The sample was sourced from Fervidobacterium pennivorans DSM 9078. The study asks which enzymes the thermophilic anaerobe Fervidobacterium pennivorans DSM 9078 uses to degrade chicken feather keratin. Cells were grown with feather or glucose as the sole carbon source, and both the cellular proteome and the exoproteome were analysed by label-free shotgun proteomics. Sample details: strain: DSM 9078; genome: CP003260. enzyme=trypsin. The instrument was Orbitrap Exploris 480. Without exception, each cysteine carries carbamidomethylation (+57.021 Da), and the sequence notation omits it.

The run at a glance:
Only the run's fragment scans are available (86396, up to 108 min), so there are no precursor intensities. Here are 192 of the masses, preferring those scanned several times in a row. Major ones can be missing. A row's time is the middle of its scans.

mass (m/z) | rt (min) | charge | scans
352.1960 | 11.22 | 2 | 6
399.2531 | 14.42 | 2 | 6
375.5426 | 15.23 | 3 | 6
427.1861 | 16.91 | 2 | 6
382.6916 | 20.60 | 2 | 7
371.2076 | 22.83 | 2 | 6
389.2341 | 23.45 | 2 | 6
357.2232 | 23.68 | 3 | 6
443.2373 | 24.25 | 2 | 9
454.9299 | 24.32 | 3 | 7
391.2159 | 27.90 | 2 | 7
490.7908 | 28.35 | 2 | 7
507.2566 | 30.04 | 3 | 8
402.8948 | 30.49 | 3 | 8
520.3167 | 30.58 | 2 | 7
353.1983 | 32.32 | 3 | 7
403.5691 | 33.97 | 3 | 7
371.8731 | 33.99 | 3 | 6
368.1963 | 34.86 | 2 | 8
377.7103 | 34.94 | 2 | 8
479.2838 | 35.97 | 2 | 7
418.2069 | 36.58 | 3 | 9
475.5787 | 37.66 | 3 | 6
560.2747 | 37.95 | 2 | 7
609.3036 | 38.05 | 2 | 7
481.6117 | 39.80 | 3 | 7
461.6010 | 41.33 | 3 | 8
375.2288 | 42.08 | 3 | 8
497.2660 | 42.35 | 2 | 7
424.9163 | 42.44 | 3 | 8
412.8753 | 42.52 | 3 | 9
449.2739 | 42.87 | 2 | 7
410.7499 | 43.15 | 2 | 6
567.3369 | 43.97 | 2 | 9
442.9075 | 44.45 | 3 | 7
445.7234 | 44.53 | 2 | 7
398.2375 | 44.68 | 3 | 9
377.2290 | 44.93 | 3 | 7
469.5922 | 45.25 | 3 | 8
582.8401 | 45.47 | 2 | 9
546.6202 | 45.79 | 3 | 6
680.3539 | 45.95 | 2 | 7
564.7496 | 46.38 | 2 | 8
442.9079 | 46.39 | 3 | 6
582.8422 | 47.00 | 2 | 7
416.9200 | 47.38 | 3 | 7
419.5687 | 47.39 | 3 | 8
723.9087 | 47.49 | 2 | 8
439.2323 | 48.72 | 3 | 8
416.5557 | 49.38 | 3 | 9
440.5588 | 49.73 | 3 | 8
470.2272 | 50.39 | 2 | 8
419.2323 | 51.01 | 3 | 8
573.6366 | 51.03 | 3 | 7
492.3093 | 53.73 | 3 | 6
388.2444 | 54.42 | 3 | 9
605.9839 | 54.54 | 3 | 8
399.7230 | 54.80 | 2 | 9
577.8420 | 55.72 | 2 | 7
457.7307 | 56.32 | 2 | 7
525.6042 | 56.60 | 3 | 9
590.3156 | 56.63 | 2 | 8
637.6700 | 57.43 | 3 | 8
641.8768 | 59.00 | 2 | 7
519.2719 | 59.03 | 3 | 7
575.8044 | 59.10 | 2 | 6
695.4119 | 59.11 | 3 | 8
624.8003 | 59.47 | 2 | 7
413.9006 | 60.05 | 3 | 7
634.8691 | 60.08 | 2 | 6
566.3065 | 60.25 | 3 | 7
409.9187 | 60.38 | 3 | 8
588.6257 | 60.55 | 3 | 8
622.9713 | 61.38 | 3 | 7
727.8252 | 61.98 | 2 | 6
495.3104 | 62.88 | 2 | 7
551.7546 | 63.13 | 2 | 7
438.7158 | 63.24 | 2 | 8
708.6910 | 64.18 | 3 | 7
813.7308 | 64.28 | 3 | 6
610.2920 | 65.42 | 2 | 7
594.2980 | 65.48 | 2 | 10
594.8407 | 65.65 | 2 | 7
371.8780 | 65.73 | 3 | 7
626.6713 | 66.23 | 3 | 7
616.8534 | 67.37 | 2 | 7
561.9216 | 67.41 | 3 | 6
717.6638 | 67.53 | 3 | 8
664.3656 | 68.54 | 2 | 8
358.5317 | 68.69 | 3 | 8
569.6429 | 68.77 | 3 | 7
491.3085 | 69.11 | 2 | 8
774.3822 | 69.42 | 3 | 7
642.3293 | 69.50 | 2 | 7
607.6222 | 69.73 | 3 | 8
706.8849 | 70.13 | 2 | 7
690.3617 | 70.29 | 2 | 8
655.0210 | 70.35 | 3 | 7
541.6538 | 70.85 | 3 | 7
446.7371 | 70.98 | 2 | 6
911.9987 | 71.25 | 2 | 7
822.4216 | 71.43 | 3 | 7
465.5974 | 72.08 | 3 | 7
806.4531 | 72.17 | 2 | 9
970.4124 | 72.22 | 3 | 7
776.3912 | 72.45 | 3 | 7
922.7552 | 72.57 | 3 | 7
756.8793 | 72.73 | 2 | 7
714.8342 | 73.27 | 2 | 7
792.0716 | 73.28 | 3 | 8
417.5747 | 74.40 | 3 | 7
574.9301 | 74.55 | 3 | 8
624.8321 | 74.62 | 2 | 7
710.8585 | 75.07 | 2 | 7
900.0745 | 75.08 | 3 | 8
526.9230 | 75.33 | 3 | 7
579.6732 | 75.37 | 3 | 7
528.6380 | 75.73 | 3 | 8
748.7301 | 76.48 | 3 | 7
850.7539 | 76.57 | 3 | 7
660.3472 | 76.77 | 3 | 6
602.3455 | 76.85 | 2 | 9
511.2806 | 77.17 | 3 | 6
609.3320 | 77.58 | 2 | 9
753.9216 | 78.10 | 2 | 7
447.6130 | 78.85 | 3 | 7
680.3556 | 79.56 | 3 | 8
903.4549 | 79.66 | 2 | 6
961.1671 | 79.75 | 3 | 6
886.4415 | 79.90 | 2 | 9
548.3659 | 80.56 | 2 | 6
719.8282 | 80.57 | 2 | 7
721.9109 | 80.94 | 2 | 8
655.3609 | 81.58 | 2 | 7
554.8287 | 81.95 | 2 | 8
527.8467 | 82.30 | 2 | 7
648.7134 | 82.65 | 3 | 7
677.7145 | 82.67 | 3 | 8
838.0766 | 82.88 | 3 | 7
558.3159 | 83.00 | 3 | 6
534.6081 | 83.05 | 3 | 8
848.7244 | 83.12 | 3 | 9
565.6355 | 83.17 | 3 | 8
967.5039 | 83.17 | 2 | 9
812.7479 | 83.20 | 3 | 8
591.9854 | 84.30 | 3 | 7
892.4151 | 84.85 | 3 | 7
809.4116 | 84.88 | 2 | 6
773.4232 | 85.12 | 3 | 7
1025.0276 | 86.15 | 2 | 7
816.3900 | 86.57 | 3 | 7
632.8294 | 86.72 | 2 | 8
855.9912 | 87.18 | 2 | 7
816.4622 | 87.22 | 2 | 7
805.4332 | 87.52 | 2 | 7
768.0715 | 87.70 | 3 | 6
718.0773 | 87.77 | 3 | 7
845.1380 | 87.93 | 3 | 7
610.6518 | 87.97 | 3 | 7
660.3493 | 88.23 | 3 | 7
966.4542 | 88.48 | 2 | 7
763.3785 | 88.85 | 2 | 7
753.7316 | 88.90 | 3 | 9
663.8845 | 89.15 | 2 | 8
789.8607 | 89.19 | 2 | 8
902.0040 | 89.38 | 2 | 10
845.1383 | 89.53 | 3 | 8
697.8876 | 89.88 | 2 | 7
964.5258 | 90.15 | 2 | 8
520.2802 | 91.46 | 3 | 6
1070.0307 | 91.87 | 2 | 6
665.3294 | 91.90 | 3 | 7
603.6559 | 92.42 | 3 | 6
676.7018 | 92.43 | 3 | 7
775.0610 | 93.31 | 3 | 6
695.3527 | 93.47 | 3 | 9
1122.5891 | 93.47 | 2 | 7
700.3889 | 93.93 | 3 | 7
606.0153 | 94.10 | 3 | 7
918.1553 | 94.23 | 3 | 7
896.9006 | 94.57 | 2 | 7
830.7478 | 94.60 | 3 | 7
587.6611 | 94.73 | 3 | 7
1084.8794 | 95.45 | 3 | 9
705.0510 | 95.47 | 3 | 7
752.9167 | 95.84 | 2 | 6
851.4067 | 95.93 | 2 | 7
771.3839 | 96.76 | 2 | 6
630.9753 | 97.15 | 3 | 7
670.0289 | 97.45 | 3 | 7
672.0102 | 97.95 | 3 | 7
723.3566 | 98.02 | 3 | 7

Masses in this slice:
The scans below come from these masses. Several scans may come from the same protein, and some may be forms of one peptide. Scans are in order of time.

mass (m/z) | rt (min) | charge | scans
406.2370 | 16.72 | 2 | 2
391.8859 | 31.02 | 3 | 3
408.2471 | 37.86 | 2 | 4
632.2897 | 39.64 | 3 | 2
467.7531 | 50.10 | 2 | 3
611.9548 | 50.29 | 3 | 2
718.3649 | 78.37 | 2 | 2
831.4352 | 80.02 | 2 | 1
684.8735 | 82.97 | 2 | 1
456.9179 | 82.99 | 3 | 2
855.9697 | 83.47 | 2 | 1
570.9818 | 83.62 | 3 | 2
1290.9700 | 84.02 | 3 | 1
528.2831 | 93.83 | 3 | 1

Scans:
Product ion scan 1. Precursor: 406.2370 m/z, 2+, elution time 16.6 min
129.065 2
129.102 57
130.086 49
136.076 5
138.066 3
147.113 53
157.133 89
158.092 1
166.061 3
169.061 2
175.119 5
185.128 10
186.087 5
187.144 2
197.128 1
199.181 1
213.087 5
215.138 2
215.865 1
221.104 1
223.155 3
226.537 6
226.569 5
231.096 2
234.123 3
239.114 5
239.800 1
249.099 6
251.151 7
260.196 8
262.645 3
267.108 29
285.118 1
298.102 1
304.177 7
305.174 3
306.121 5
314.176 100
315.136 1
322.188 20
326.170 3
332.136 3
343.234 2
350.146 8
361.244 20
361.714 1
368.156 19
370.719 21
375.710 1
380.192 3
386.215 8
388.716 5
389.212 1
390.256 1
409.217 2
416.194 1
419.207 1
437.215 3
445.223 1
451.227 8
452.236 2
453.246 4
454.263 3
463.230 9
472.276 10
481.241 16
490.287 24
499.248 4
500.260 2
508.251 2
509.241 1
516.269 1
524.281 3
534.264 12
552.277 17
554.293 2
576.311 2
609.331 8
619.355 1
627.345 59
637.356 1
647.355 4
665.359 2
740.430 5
Assignment: ALHETLK (0.98)
Matched peaks: y1 = 147.113 | y2 = 260.196 | y3 = 361.244 | y4 = 490.287 | y5 = 627.345 | y5++ = 314.176 | y6 = 740.430 | y6++ = 370.719 | b2 = 185.128 | b3 = 322.188 | b4 = 451.227 | b5 = 552.277 | b6 = 665.359 | y1-H2O = 129.102 | y1-NH3 = 130.086 | y3-H2O = 343.234 | y4-H2O = 472.276 | y5-H2O = 609.331 | y5-H2O++ = 305.174 | y6-H2O++ = 361.714 | b3-H2O = 304.177 | b5-H2O = 534.264 | b6-H2O = 647.355 | a2 = 157.133 | a5 = 524.281 | TL-CO internal = 187.144 | TL-H2O internal = 197.128 | ET-H2O internal = 213.087 | TL internal = 215.138 | LH-CO internal = 223.155 | ET internal = 231.096 | HE-CO internal = 239.114 | HE-H2O internal = 249.099 | LH internal = 251.151 | HE internal = 267.108 | HET-H2O internal = 350.146 | HET internal = 368.156 | LHE internal = 380.192 | LHET internal = 481.241

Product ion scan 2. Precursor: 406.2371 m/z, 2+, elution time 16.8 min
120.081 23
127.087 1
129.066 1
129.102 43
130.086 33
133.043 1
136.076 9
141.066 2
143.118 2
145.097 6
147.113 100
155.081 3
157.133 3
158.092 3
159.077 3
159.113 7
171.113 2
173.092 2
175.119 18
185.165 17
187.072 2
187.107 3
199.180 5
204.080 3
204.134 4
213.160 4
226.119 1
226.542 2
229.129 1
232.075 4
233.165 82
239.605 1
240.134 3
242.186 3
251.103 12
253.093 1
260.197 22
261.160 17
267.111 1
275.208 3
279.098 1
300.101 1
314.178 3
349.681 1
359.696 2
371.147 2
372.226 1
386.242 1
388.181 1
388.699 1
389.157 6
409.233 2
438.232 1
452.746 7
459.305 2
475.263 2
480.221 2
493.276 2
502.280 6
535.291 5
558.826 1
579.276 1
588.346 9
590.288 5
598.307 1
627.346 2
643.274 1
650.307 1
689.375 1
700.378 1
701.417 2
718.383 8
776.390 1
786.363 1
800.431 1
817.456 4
Same precursor as scan 1 and at about the same time. Recurring here: scan 1's y1, y2, y5 and y5++.
Assignment: ALHETLK (0.85)
Matched peaks: y1 = 147.113 | y2 = 260.197 | y5 = 627.346 | y5++ = 314.178 | b4++ = 226.119 | y1-H2O = 129.102 | y1-NH3 = 130.086 | y2-H2O = 242.186 | a2 = 157.133
Likely interfering peptide: VIVSVKDRDGK, 3+, precursor 405.91. Ions: y2 = 204.134 | b2 = 213.160 | y4 = 475.263 | y5 = 590.288 | y6 = 718.383 | y7 = 817.456

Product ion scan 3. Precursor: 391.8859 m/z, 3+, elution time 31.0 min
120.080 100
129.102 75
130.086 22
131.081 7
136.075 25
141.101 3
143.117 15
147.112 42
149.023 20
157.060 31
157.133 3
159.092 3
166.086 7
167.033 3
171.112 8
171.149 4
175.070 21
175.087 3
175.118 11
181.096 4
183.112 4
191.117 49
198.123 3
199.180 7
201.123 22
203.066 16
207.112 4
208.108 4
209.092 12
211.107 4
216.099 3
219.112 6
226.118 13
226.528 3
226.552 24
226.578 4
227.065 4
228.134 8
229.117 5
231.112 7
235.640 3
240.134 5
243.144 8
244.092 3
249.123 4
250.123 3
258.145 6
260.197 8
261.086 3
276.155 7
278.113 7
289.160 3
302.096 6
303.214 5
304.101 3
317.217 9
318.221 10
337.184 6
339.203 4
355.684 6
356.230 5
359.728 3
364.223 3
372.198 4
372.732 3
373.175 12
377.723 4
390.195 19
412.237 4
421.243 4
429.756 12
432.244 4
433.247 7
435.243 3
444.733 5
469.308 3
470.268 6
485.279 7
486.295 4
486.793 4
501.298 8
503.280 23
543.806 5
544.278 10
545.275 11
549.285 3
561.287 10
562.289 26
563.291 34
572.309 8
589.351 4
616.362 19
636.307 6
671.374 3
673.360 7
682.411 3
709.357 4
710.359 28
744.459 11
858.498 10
Assignment: SDINKIINEK (0.99)
Matched peaks: y1 = 147.112 | y2 = 276.155 | y3 = 390.195 | y4 = 503.280 | y5 = 616.362 | y6 = 744.459 | y6++ = 372.732 | y7 = 858.498 | y7++ = 429.756 | y8++ = 486.295 | y9++ = 543.806 | b2 = 203.066 | b6 = 671.374 | y1-H2O = 129.102 | y1-NH3 = 130.086 | y2-H2O = 258.145 | y3-NH3 = 373.175 | y6-NH3++ = 364.223 | y7-NH3++ = 421.243 | a2 = 175.070 | INK internal = 356.230 | INKI internal = 469.308 | y8++ iso1 = 486.793

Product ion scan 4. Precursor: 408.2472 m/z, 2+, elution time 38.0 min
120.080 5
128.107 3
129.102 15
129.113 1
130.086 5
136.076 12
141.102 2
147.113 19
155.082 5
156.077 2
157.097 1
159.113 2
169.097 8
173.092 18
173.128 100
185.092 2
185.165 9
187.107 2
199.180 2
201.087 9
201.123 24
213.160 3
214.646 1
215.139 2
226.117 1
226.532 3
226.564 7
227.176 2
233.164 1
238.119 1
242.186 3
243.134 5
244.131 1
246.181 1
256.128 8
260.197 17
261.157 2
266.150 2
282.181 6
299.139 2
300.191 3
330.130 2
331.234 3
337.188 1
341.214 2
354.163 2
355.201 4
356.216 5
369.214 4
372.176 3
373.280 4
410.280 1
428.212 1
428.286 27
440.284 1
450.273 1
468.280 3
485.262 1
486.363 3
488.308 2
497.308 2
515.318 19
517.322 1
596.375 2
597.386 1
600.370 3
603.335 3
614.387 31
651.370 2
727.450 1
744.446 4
Assignment: EILEAIK (0.15); or EILEALK (0.15); or ELIEAIK (0.15)
Leucine and isoleucine cannot be told apart here.
Matched peaks under the best match: y1 = 147.113 | y2 = 260.197 | y3 = 331.234 | b2 = 243.134 | b3 = 356.216 | b4 = 485.262 | y1-H2O = 129.102 | y1-NH3 = 130.086 | y2-H2O = 242.186 | b6-H2O = 651.370 | a2 = 215.139

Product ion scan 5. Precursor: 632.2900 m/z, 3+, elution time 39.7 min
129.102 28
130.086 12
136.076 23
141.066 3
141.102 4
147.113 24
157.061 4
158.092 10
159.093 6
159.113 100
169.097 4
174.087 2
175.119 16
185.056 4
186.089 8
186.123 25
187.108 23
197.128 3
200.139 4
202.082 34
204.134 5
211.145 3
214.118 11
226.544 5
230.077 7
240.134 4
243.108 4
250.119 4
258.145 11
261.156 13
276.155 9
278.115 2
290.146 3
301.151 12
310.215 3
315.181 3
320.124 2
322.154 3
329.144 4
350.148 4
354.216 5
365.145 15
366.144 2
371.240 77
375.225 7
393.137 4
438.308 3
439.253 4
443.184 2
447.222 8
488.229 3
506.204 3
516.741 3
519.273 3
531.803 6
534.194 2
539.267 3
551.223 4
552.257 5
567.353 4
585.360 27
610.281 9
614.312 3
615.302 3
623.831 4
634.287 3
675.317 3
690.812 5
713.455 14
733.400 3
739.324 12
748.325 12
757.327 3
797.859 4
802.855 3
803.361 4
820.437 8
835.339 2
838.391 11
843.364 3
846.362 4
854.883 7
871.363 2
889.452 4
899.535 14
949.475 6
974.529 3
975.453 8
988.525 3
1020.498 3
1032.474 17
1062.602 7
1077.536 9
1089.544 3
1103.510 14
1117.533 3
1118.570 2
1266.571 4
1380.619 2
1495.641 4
Assignment: SVNVDNYAGHVEYGEGGK (0.99)
Matched peaks: y1 = 147.113 | y2 = 204.134 | y3 = 261.156 | y5 = 447.222 | y6 = 610.281 | y7 = 739.324 | y8 = 838.391 | y9 = 975.453 | y9++ = 488.229 | y10 = 1032.474 | y10++ = 516.741 | y11 = 1103.510 | y11++ = 552.257 | y12 = 1266.571 | y13 = 1380.619 | y13++ = 690.812 | y14 = 1495.641 | y14++ = 748.325 | y15++ = 797.859 | y16++ = 854.883 | b2 = 187.108 | b3 = 301.151 | b16++ = 846.362 | y1-H2O = 129.102 | y1-NH3 = 130.086 | y2-H2O = 186.123 | b2-H2O = 169.097 | b12-H2O++ = 634.287 | a2 = 159.113 | DN-CO internal = 202.082 | VN internal = 214.118 | DN internal = 230.077 | NY-CO internal = 250.119 | NY internal = 278.115 | NVD internal = 329.144 | DNY internal = 393.137 | immonium Y = 136.076

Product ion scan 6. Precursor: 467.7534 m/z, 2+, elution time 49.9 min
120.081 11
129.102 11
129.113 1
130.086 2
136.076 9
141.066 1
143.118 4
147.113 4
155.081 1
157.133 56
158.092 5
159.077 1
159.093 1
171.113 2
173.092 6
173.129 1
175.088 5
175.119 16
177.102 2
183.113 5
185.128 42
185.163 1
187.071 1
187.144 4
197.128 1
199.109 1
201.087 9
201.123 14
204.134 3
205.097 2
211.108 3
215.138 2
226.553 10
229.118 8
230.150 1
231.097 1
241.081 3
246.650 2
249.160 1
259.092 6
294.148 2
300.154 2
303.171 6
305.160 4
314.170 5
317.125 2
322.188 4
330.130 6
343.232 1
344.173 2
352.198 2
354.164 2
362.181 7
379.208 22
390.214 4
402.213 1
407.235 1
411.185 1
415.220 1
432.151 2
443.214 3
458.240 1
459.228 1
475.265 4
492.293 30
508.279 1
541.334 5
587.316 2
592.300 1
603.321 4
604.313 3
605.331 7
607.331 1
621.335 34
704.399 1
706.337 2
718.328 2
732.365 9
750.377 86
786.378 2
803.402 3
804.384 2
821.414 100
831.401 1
Assignment: IAEELGFR (0.99)
Matched peaks: y1 = 175.119 | y2 = 322.188 | y3 = 379.208 | y4 = 492.293 | y4++ = 246.650 | y5 = 621.335 | y6 = 750.377 | y7 = 821.414 | b2 = 185.128 | b3 = 314.170 | b4 = 443.214 | y1-NH3 = 158.092 | y2-NH3 = 305.160 | y3-NH3 = 362.181 | y4-NH3 = 475.265 | y5-H2O = 603.321 | y5-NH3 = 604.313 | y6-H2O = 732.365 | y7-H2O = 803.402 | y7-NH3 = 804.384 | a2 = 157.133 | a4 = 415.220 | LG-CO internal = 143.118 | LG internal = 171.113 | AE-CO internal = 173.092 | GF-CO internal = 177.102 | AE internal = 201.087 | GF internal = 205.097 | EE-CO internal = 231.097 | EE-H2O internal = 241.081 | EE internal = 259.092 | ELG internal = 300.154 | AEE internal = 330.130 | immonium F = 120.081 | immonium R = 129.113

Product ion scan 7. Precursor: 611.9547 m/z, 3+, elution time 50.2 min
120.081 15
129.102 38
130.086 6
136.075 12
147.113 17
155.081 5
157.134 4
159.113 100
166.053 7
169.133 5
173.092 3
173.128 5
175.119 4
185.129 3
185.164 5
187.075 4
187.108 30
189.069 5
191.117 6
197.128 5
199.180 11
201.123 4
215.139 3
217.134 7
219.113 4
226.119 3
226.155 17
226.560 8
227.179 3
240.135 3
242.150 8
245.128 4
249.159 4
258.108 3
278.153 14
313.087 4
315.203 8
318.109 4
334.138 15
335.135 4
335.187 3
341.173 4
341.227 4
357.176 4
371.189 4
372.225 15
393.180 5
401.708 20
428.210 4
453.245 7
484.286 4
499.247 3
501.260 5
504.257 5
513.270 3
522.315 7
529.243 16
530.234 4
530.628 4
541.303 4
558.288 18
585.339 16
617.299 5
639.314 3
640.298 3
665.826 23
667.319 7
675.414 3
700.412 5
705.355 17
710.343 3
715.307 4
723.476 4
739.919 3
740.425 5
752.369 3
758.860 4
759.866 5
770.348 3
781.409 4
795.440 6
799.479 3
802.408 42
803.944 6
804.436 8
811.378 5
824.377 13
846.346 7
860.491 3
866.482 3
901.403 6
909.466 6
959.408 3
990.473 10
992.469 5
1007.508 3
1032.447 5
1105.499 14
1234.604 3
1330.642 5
Assignment: SVMGEPKDGMPFGEGPAK (0.99)
Matched peaks: y1 = 147.113 | y3 = 315.203 | y4 = 372.225 | y6 = 558.288 | y7 = 705.355 | y8 = 802.408 | y8++ = 401.708 | y10 = 990.473 | y11 = 1105.499 | y12++ = 617.299 | y13 = 1330.642 | y13++ = 665.826 | y15++ = 758.860 | y16++ = 824.377 | b2 = 187.108 | b9 = 901.403 | b10 = 1032.447 | y1-H2O = 129.102 | y1-NH3 = 130.086 | y2-NH3 = 201.123 | a2 = 159.113 | GP internal = 155.081 | MG internal = 189.069 | PF-CO internal = 217.134 | GPA internal = 226.119 | PK internal = 226.155 | PF internal = 245.128 | MGE internal = 318.109 | FGE internal = 334.138 | PKDGM internal = 529.243 | immonium F = 120.081

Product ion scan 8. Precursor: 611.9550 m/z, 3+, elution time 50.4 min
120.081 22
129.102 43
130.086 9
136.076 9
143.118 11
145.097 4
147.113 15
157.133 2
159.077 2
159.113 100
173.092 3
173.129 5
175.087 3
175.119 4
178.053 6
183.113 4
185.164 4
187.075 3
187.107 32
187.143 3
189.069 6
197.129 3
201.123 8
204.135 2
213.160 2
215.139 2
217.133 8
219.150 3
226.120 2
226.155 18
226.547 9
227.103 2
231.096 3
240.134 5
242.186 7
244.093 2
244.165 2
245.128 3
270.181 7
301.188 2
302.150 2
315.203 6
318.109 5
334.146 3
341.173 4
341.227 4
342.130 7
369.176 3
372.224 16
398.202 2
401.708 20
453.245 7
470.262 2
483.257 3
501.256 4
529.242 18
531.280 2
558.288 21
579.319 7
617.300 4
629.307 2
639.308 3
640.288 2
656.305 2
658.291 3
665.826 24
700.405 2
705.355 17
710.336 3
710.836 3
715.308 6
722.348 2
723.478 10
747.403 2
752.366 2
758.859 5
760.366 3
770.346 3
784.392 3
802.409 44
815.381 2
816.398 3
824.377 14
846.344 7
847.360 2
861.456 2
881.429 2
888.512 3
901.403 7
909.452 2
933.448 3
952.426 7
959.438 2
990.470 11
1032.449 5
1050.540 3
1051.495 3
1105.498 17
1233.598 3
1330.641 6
Same precursor as scan 7 and at about the same time. The peaks in common include scan 7's y8++, y10, y11, y12++, y13, y13++, y15++ and y16++.
Assignment: SVMGEPKDGMPFGEGPAK (0.99)
Matched peaks: y1 = 147.113 | y3 = 315.203 | y4 = 372.224 | y6 = 558.288 | y7 = 705.355 | y8 = 802.409 | y8++ = 401.708 | y9 = 933.448 | y10 = 990.470 | y11 = 1105.498 | y12 = 1233.598 | y12++ = 617.300 | y13 = 1330.641 | y13++ = 665.826 | y15++ = 758.859 | y16++ = 824.377 | b2 = 187.107 | b9 = 901.403 | b10 = 1032.449 | y1-H2O = 129.102 | y1-NH3 = 130.086 | y2-NH3 = 201.123 | y5-H2O = 483.257 | y8-H2O = 784.392 | y16-H2O++ = 815.381 | b13-H2O++ = 658.291 | a2 = 159.113 | MG internal = 189.069 | PF-CO internal = 217.133 | GPA internal = 226.120 | PK internal = 226.155 | EP internal = 227.103 | GEG internal = 244.093 | PF internal = 245.128 | PFG internal = 302.150 | MGE internal = 318.109 | PKDG internal = 398.202 | PKDGM internal = 529.242 | immonium F = 120.081

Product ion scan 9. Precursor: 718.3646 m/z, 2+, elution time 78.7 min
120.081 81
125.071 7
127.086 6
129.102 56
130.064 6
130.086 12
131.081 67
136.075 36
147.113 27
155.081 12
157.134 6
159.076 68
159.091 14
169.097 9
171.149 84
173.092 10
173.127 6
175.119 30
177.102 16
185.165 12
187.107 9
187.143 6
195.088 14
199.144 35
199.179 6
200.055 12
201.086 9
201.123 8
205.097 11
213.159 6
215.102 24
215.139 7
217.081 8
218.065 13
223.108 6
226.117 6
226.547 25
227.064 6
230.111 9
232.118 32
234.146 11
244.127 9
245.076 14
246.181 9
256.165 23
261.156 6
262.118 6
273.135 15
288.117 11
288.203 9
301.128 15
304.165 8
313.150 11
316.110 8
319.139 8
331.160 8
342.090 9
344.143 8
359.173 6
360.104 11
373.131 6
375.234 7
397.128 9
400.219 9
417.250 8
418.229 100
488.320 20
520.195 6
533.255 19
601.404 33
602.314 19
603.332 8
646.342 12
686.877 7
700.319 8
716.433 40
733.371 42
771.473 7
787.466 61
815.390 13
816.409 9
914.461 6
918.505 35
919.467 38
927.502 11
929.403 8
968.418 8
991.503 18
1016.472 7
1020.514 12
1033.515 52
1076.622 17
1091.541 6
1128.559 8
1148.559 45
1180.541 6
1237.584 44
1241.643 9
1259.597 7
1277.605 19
Assignment: GHLDVVPEGDIER (0.50)
Matched peaks: y1 = 175.119 | y2 = 304.165 | y3 = 417.250 | y7 = 815.390 | y8 = 914.461 | y10 = 1128.559 | y11 = 1241.643 | b2 = 195.088 | y3-NH3 = 400.219 | y6-H2O = 700.319 | b6-H2O = 603.332

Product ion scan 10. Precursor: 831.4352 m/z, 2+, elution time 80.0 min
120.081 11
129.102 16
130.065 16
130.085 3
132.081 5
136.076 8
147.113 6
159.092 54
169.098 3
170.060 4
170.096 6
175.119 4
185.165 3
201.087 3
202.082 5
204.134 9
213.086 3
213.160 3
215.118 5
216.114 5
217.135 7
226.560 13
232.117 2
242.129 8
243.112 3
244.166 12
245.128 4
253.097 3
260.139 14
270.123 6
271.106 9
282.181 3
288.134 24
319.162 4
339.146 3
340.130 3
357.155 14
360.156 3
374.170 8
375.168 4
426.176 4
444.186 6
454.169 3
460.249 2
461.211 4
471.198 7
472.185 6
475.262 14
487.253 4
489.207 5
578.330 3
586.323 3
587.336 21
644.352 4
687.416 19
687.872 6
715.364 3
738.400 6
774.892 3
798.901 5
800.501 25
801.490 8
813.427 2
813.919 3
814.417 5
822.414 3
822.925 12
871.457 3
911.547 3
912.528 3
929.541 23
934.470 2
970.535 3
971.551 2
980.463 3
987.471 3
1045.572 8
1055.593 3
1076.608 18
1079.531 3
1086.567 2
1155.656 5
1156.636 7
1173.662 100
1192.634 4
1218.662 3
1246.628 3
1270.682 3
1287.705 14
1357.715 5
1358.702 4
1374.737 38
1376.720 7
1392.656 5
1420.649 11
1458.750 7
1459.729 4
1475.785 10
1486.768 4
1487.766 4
Assignment: WTSNPFELVIRDGK (0.99)
Matched peaks: y1 = 147.113 | y2 = 204.134 | y3 = 319.162 | y4 = 475.262 | y6 = 687.416 | y7 = 800.501 | y8 = 929.541 | y9 = 1076.608 | y10 = 1173.662 | y10++ = 587.336 | y11 = 1287.705 | y11++ = 644.352 | y12 = 1374.737 | y12++ = 687.872 | y13 = 1475.785 | y13++ = 738.400 | b2 = 288.134 | b3 = 375.168 | b4 = 489.207 | b12 = 1458.750 | y1-H2O = 129.102 | y1-NH3 = 130.085 | y10-H2O = 1155.656 | y10-NH3 = 1156.636 | y10-H2O++ = 578.330 | y11-NH3 = 1270.682 | y12-NH3 = 1357.715 | b2-H2O = 270.123 | b3-H2O = 357.155 | b4-H2O = 471.198 | b4-NH3 = 472.185 | a2 = 260.139 | a4 = 461.211 | precursor-NH3++ = 822.925 | LV-CO internal = 185.165 | SN internal = 202.082 | LV internal = 213.160 | PF-CO internal = 217.135 | PF internal = 245.128 | PFE internal = 374.170 | PFEL internal = 487.253 | PFELV internal = 586.323 | immonium F = 120.081 | immonium W = 159.092

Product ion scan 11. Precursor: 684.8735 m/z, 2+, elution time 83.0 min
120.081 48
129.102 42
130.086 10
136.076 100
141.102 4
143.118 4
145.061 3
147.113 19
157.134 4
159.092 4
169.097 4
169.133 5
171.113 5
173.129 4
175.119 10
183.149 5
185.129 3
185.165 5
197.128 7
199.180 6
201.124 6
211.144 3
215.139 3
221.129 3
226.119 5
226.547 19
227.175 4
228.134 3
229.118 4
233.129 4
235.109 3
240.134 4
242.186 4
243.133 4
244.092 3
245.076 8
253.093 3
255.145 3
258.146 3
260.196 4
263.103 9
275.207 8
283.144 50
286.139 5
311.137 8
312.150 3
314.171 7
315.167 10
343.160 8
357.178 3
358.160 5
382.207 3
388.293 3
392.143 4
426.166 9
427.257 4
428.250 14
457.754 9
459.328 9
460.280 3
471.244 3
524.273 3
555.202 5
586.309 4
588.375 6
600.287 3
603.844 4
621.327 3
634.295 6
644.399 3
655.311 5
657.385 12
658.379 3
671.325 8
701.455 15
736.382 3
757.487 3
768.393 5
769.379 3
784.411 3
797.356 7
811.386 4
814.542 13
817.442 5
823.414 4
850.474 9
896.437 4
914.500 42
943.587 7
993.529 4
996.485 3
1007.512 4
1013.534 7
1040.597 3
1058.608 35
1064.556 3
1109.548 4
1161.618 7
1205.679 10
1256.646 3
Assignment: YFDEILEALKK (0.99)
Matched peaks: y1 = 147.113 | y2 = 275.207 | y3 = 388.293 | y4 = 459.328 | y5 = 588.375 | y6 = 701.455 | y7 = 814.542 | y8 = 943.587 | y9 = 1058.608 | y10 = 1205.679 | b2 = 311.137 | b3 = 426.166 | b4 = 555.202 | y1-H2O = 129.102 | y1-NH3 = 130.086 | y9-H2O = 1040.597 | a2 = 283.144 | AL-CO internal = 157.134 | AL internal = 185.129 | IL-CO internal = 199.180 | EI-CO internal = 215.139 | IL internal = 227.175 | FD-CO internal = 235.109 | LK internal = 242.186 | EI internal = 243.133 | DE internal = 245.076 | FD internal = 263.103 | LEA internal = 314.171 | DEI internal = 358.160 | FDE internal = 392.143 | ILEA internal = 427.257 | DEIL internal = 471.244 | immonium F = 120.081 | immonium Y = 136.076

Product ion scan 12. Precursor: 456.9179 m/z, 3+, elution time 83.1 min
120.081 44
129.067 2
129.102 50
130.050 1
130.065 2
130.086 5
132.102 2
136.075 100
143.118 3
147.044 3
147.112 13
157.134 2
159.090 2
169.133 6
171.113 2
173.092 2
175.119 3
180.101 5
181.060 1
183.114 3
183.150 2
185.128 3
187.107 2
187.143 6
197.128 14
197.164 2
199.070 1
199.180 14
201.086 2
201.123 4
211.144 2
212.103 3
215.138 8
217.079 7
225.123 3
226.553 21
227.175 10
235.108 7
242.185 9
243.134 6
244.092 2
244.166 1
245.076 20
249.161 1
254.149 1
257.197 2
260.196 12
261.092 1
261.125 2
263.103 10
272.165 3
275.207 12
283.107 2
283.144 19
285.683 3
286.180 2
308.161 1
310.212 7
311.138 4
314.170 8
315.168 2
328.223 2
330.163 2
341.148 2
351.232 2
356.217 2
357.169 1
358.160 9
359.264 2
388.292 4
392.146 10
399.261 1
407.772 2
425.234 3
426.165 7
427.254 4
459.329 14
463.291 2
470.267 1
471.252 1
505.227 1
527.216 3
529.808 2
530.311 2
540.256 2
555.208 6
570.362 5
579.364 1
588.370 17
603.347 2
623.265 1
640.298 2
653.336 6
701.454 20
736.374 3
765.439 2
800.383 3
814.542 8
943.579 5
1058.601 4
The same neutral mass as scan 11, at another charge and at about the same time. Recurring here: that scan's y2, y3, y4, y5, y6, y7, y8 and y9.
Assignment: YFDEILEALKK (0.99)
Matched peaks: y1 = 147.112 | y2 = 275.207 | y3 = 388.292 | y4 = 459.329 | y5 = 588.370 | y6 = 701.454 | y6++ = 351.232 | y7 = 814.542 | y7++ = 407.772 | y8 = 943.579 | y9 = 1058.601 | y9++ = 529.808 | y10++ = 603.347 | b2 = 311.138 | b3 = 426.165 | b4 = 555.208 | y1-H2O = 129.102 | y1-NH3 = 130.086 | y2-H2O = 257.197 | y5-H2O = 570.362 | y5-H2O++ = 285.683 | y7-NH3++ = 399.261 | y8-H2O++ = 463.291 | a2 = 283.144 | a4 = 527.216 | AL-CO internal = 157.134 | EA-CO internal = 173.092 | AL internal = 185.128 | IL-CO internal = 199.180 | EA internal = 201.086 | EI-CO internal = 215.138 | EI-H2O internal = 225.123 | IL internal = 227.175 | FD-CO internal = 235.108 | LK internal = 242.185 | EI internal = 243.134 | DE internal = 245.076 | FD internal = 263.103 | LEA internal = 314.170 | EIL internal = 356.217 | DEI internal = 358.160 | FDE internal = 392.146 | ILEA internal = 427.254 | FDEI internal = 505.227 | immonium F = 120.081 | immonium Y = 136.075

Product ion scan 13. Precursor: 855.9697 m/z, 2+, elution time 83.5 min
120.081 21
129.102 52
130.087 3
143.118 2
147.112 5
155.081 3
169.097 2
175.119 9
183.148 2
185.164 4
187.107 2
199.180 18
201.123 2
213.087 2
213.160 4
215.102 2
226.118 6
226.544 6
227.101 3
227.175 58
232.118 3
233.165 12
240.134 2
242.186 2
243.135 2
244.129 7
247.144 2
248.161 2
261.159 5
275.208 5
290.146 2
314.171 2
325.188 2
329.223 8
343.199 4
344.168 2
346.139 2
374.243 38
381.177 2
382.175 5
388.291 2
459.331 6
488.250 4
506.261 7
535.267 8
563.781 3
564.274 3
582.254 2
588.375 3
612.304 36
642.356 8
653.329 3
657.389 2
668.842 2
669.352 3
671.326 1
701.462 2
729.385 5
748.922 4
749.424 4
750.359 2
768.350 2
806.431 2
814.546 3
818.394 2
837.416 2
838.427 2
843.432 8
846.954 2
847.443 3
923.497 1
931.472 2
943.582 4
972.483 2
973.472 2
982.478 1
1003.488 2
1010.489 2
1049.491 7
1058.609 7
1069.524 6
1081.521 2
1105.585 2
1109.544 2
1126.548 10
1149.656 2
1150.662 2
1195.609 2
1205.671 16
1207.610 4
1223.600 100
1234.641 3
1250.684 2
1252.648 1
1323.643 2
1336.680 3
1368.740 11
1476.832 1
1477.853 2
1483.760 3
Against scan 11, the neutral mass is about 342.19 Da heavier. Recurring here: that scan's y3, y4, y5, y6, y7, y8, y9 and y10. Shifted by that mass: scan 11's b2 to 653.329 (b5 here), b3 to 768.350 (b6 here).
Assignment: VDKYFDEILEALKK (0.99)
Matched peaks: y1 = 147.112 | y2 = 275.208 | y3 = 388.291 | y4 = 459.331 | y5 = 588.375 | y6 = 701.462 | y7 = 814.546 | y8 = 943.582 | y9 = 1058.609 | y10 = 1205.671 | y11 = 1368.740 | y12++ = 748.922 | y13++ = 806.431 | b2 = 215.102 | b3 = 343.199 | b4 = 506.261 | b5 = 653.329 | b6 = 768.350 | b8 = 1010.489 | b11 = 1323.643 | y1-H2O = 129.102 | y1-NH3 = 130.087 | b3-H2O = 325.188 | b4-H2O = 488.250 | b6-H2O = 750.359 | a2 = 187.107 | precursor-H2O++ = 846.954 | precursor-NH3++ = 847.443 | immonium F = 120.081 | y12++ iso1 = 749.424

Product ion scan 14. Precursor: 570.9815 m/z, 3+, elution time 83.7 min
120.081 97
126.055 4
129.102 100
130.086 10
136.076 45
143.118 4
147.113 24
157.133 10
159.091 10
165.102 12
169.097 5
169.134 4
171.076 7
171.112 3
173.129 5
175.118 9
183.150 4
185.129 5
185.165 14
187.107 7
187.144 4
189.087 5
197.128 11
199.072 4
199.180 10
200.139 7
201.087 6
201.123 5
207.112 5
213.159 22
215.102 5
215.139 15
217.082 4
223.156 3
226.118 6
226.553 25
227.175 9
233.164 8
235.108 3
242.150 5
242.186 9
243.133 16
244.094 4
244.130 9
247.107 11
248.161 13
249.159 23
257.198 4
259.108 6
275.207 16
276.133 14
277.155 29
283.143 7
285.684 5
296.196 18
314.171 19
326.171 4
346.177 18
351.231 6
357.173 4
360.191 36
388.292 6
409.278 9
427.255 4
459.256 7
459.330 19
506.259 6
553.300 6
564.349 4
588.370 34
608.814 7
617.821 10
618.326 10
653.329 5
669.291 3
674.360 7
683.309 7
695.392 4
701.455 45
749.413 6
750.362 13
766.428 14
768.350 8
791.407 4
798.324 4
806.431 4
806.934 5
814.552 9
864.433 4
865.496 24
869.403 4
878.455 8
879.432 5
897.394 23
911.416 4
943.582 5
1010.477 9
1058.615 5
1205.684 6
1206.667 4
Same neutral mass as scan 13, at another charge and at about the same time. Shared peaks include scan 13's y3, y4, y5, y6, y8, y9, y10 and y13++.
Assignment: VDKYFDEILEALKK (0.99)
Matched peaks: y1 = 147.113 | y2 = 275.207 | y3 = 388.292 | y4 = 459.330 | y5 = 588.370 | y6 = 701.455 | y6++ = 351.231 | y8 = 943.582 | y9 = 1058.615 | y10 = 1205.684 | y13++ = 806.431 | b2 = 215.102 | b4 = 506.259 | b5 = 653.329 | b6 = 768.350 | b7 = 897.394 | b8 = 1010.477 | y1-H2O = 129.102 | y1-NH3 = 130.086 | y2-H2O = 257.198 | y5-H2O++ = 285.684 | b3-NH3 = 326.171 | a2 = 187.107 | a7 = 869.403 | LEA internal = 314.171 | ILEA internal = 427.255 | immonium F = 120.081 | immonium Y = 136.076 | y13++ iso1 = 806.934
Likely interfering peptide: FQVAMLLYR, 2+, precursor 570.82. Ions: y1 = 175.118 | b2 = 276.133 | y4 = 564.349 | y5 = 695.392 | y6 = 766.428 | y7 = 865.496

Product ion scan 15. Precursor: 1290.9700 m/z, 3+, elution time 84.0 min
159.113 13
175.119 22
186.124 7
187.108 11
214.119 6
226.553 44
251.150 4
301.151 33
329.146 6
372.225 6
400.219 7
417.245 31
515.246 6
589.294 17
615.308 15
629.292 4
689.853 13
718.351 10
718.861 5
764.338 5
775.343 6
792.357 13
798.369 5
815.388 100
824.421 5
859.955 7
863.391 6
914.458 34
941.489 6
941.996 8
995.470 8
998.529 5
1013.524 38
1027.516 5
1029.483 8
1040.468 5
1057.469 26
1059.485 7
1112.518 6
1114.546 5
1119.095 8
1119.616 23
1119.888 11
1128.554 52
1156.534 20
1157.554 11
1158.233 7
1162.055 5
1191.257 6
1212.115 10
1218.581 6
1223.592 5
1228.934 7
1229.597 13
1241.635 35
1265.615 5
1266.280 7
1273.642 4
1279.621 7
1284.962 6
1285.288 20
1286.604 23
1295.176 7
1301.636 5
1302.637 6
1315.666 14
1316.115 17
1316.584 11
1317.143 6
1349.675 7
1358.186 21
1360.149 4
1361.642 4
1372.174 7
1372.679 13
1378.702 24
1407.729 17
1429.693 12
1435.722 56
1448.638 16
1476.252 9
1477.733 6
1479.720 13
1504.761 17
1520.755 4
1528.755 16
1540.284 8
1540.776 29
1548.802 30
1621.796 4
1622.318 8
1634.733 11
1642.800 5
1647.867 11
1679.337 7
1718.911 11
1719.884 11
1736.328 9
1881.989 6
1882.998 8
Compared with scan 5, the neutral mass is about 1976.04 Da heavier. The peaks in common include scan 5's b2 and b3. Shifted by that mass, divided by the ion's charge: scan 5's y9++ to 1476.252 (y27++ here), y10++ to 1504.761 (y28++ here), y11++ to 1540.284 (y29++ here), y14++ to 1736.328 (y32++ here).
Assignment: SVNVDNYAGHVEYGEGGKLYAVLGHLDVVPEGDIER (0.99)
Matched peaks: y1 = 175.119 | y3 = 417.245 | y5 = 589.294 | y7 = 815.388 | y8 = 914.458 | y9 = 1013.524 | y10 = 1128.554 | y11 = 1241.635 | y12 = 1378.702 | y12++ = 689.853 | y13 = 1435.722 | y14 = 1548.802 | y15 = 1647.867 | y16 = 1718.911 | y16++ = 859.955 | y17 = 1881.989 | y17++ = 941.489 | y21++ = 1119.095 | y23++ = 1212.115 | y25++ = 1358.186 | y26++ = 1407.729 | y27++ = 1476.252 | y28++ = 1504.761 | y29++ = 1540.284 | y30++ = 1621.796 | y32++ = 1736.328 | y34+++ = 1228.934 | b2 = 187.108 | b3 = 301.151 | b4 = 400.219 | b5 = 515.246 | b6 = 629.292 | b7 = 792.357 | b8 = 863.391 | b10 = 1057.469 | b11 = 1156.534 | b13 = 1448.638 | b19++ = 995.470 | b21++ = 1112.518 | b22++ = 1162.055 | b23++ = 1218.581 | b26++ = 1372.174 | b27++ = 1429.693 | b29++ = 1528.755 | y7-NH3 = 798.369 | y25-NH3++ = 1349.675 | a2 = 159.113 | a4 = 372.225 | precursor-H2O+++ = 1284.962 | precursor-NH3+++ = 1285.288 | GK internal = 186.124 | VN internal = 214.119 | HL internal = 251.150 | NVD internal = 329.146 | y17++ iso1 = 941.996 | b26++ iso1 = 1372.679 | y29++ iso1 = 1540.776 | y17 iso1 = 1882.998

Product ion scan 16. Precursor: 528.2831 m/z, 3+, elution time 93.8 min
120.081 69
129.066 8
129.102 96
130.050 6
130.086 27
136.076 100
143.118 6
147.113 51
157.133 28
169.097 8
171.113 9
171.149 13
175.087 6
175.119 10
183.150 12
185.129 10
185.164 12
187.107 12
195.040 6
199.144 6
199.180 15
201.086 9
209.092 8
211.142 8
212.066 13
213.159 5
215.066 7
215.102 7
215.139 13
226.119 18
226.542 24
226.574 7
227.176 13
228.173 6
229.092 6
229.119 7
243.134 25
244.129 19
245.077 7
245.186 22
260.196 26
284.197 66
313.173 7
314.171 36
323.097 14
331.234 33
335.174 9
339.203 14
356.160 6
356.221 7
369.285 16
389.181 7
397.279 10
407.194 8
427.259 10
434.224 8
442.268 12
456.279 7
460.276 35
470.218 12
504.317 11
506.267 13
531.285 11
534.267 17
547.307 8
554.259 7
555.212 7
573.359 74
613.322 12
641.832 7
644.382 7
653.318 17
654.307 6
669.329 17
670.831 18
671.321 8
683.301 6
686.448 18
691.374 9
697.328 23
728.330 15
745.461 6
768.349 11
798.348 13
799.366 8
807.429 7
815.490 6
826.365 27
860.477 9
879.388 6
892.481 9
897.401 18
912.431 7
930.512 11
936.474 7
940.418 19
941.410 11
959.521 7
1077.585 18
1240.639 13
Relative to scan 14, this peptide measures about 128.10 Da lighter. Shared peaks include scan 14's b2, b4, b5, b6, b7 and y1. Moved by the same mass: scan 14's y3 to 260.196 (y2 here), y4 to 331.234 (y3 here), y5 to 460.276 (y4 here), y6 to 573.359 (y5 here), y8 to 815.490 (y7 here).
Assignment: VDKYFDEILEALK (0.99)
Matched peaks: y1 = 147.113 | y2 = 260.196 | y3 = 331.234 | y4 = 460.276 | y5 = 573.359 | y6 = 686.448 | y7 = 815.490 | y8 = 930.512 | y9 = 1077.585 | y10 = 1240.639 | b2 = 215.102 | b4 = 506.267 | b5 = 653.318 | b6 = 768.349 | b7 = 897.401 | y1-H2O = 129.102 | y1-NH3 = 130.086 | y4-H2O = 442.268 | b7-H2O = 879.388 | a2 = 187.107 | LEA internal = 314.171 | EIL internal = 356.221 | DKY internal = 407.194 | DKYF internal = 554.259 | YFDE internal = 555.212 | immonium F = 120.081 | immonium Y = 136.076

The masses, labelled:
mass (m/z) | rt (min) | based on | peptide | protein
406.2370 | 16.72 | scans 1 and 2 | ALHETLK | Dipeptidase, putative (H9UCS2)
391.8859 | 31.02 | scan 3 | SDINKIINEK | Dipeptidase, putative (H9UCS2)
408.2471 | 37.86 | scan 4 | EILEAIK (only a guess) | Dipeptidase, putative (H9UCS2), if the peptide is right
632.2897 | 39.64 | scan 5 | SVNVDNYAGHVEYGEGGK | Dipeptidase, putative (H9UCS2)
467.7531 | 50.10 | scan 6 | IAEELGFR | Dipeptidase, putative (H9UCS2)
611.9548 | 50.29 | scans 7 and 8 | SVMGEPKDGMPFGEGPAK | Dipeptidase, putative (H9UCS2)
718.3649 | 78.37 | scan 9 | GHLDVVPEGDIER (uncertain) | Dipeptidase, putative (H9UCS2), if the peptide is right
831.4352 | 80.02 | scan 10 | WTSNPFELVIRDGK | Dipeptidase, putative (H9UCS2)
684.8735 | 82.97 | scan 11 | YFDEILEALKK | Dipeptidase, putative (H9UCS2)
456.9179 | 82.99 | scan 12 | YFDEILEALKK | Dipeptidase, putative (H9UCS2)
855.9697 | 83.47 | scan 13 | VDKYFDEILEALKK | Dipeptidase, putative (H9UCS2)
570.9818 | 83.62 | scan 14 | VDKYFDEILEALKK | Dipeptidase, putative (H9UCS2)
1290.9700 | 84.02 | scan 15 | SVNVDNYAGHVEYGEGGKLYAVLGHLDVVPEGDIER | Dipeptidase, putative (H9UCS2)
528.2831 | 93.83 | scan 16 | VDKYFDEILEALK | Dipeptidase, putative (H9UCS2)

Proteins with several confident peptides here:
- Scans 1, 2, 3, 5, 6, 7, 8, 10, 11, 12, 13, 14, 15 and 16: 10 peptides of Dipeptidase, putative (Ferpe_1227, H9UCS2). These scans cover residues 2-25 and 31-113 of its 463 residues. Scans 4 and 9 may belong here too.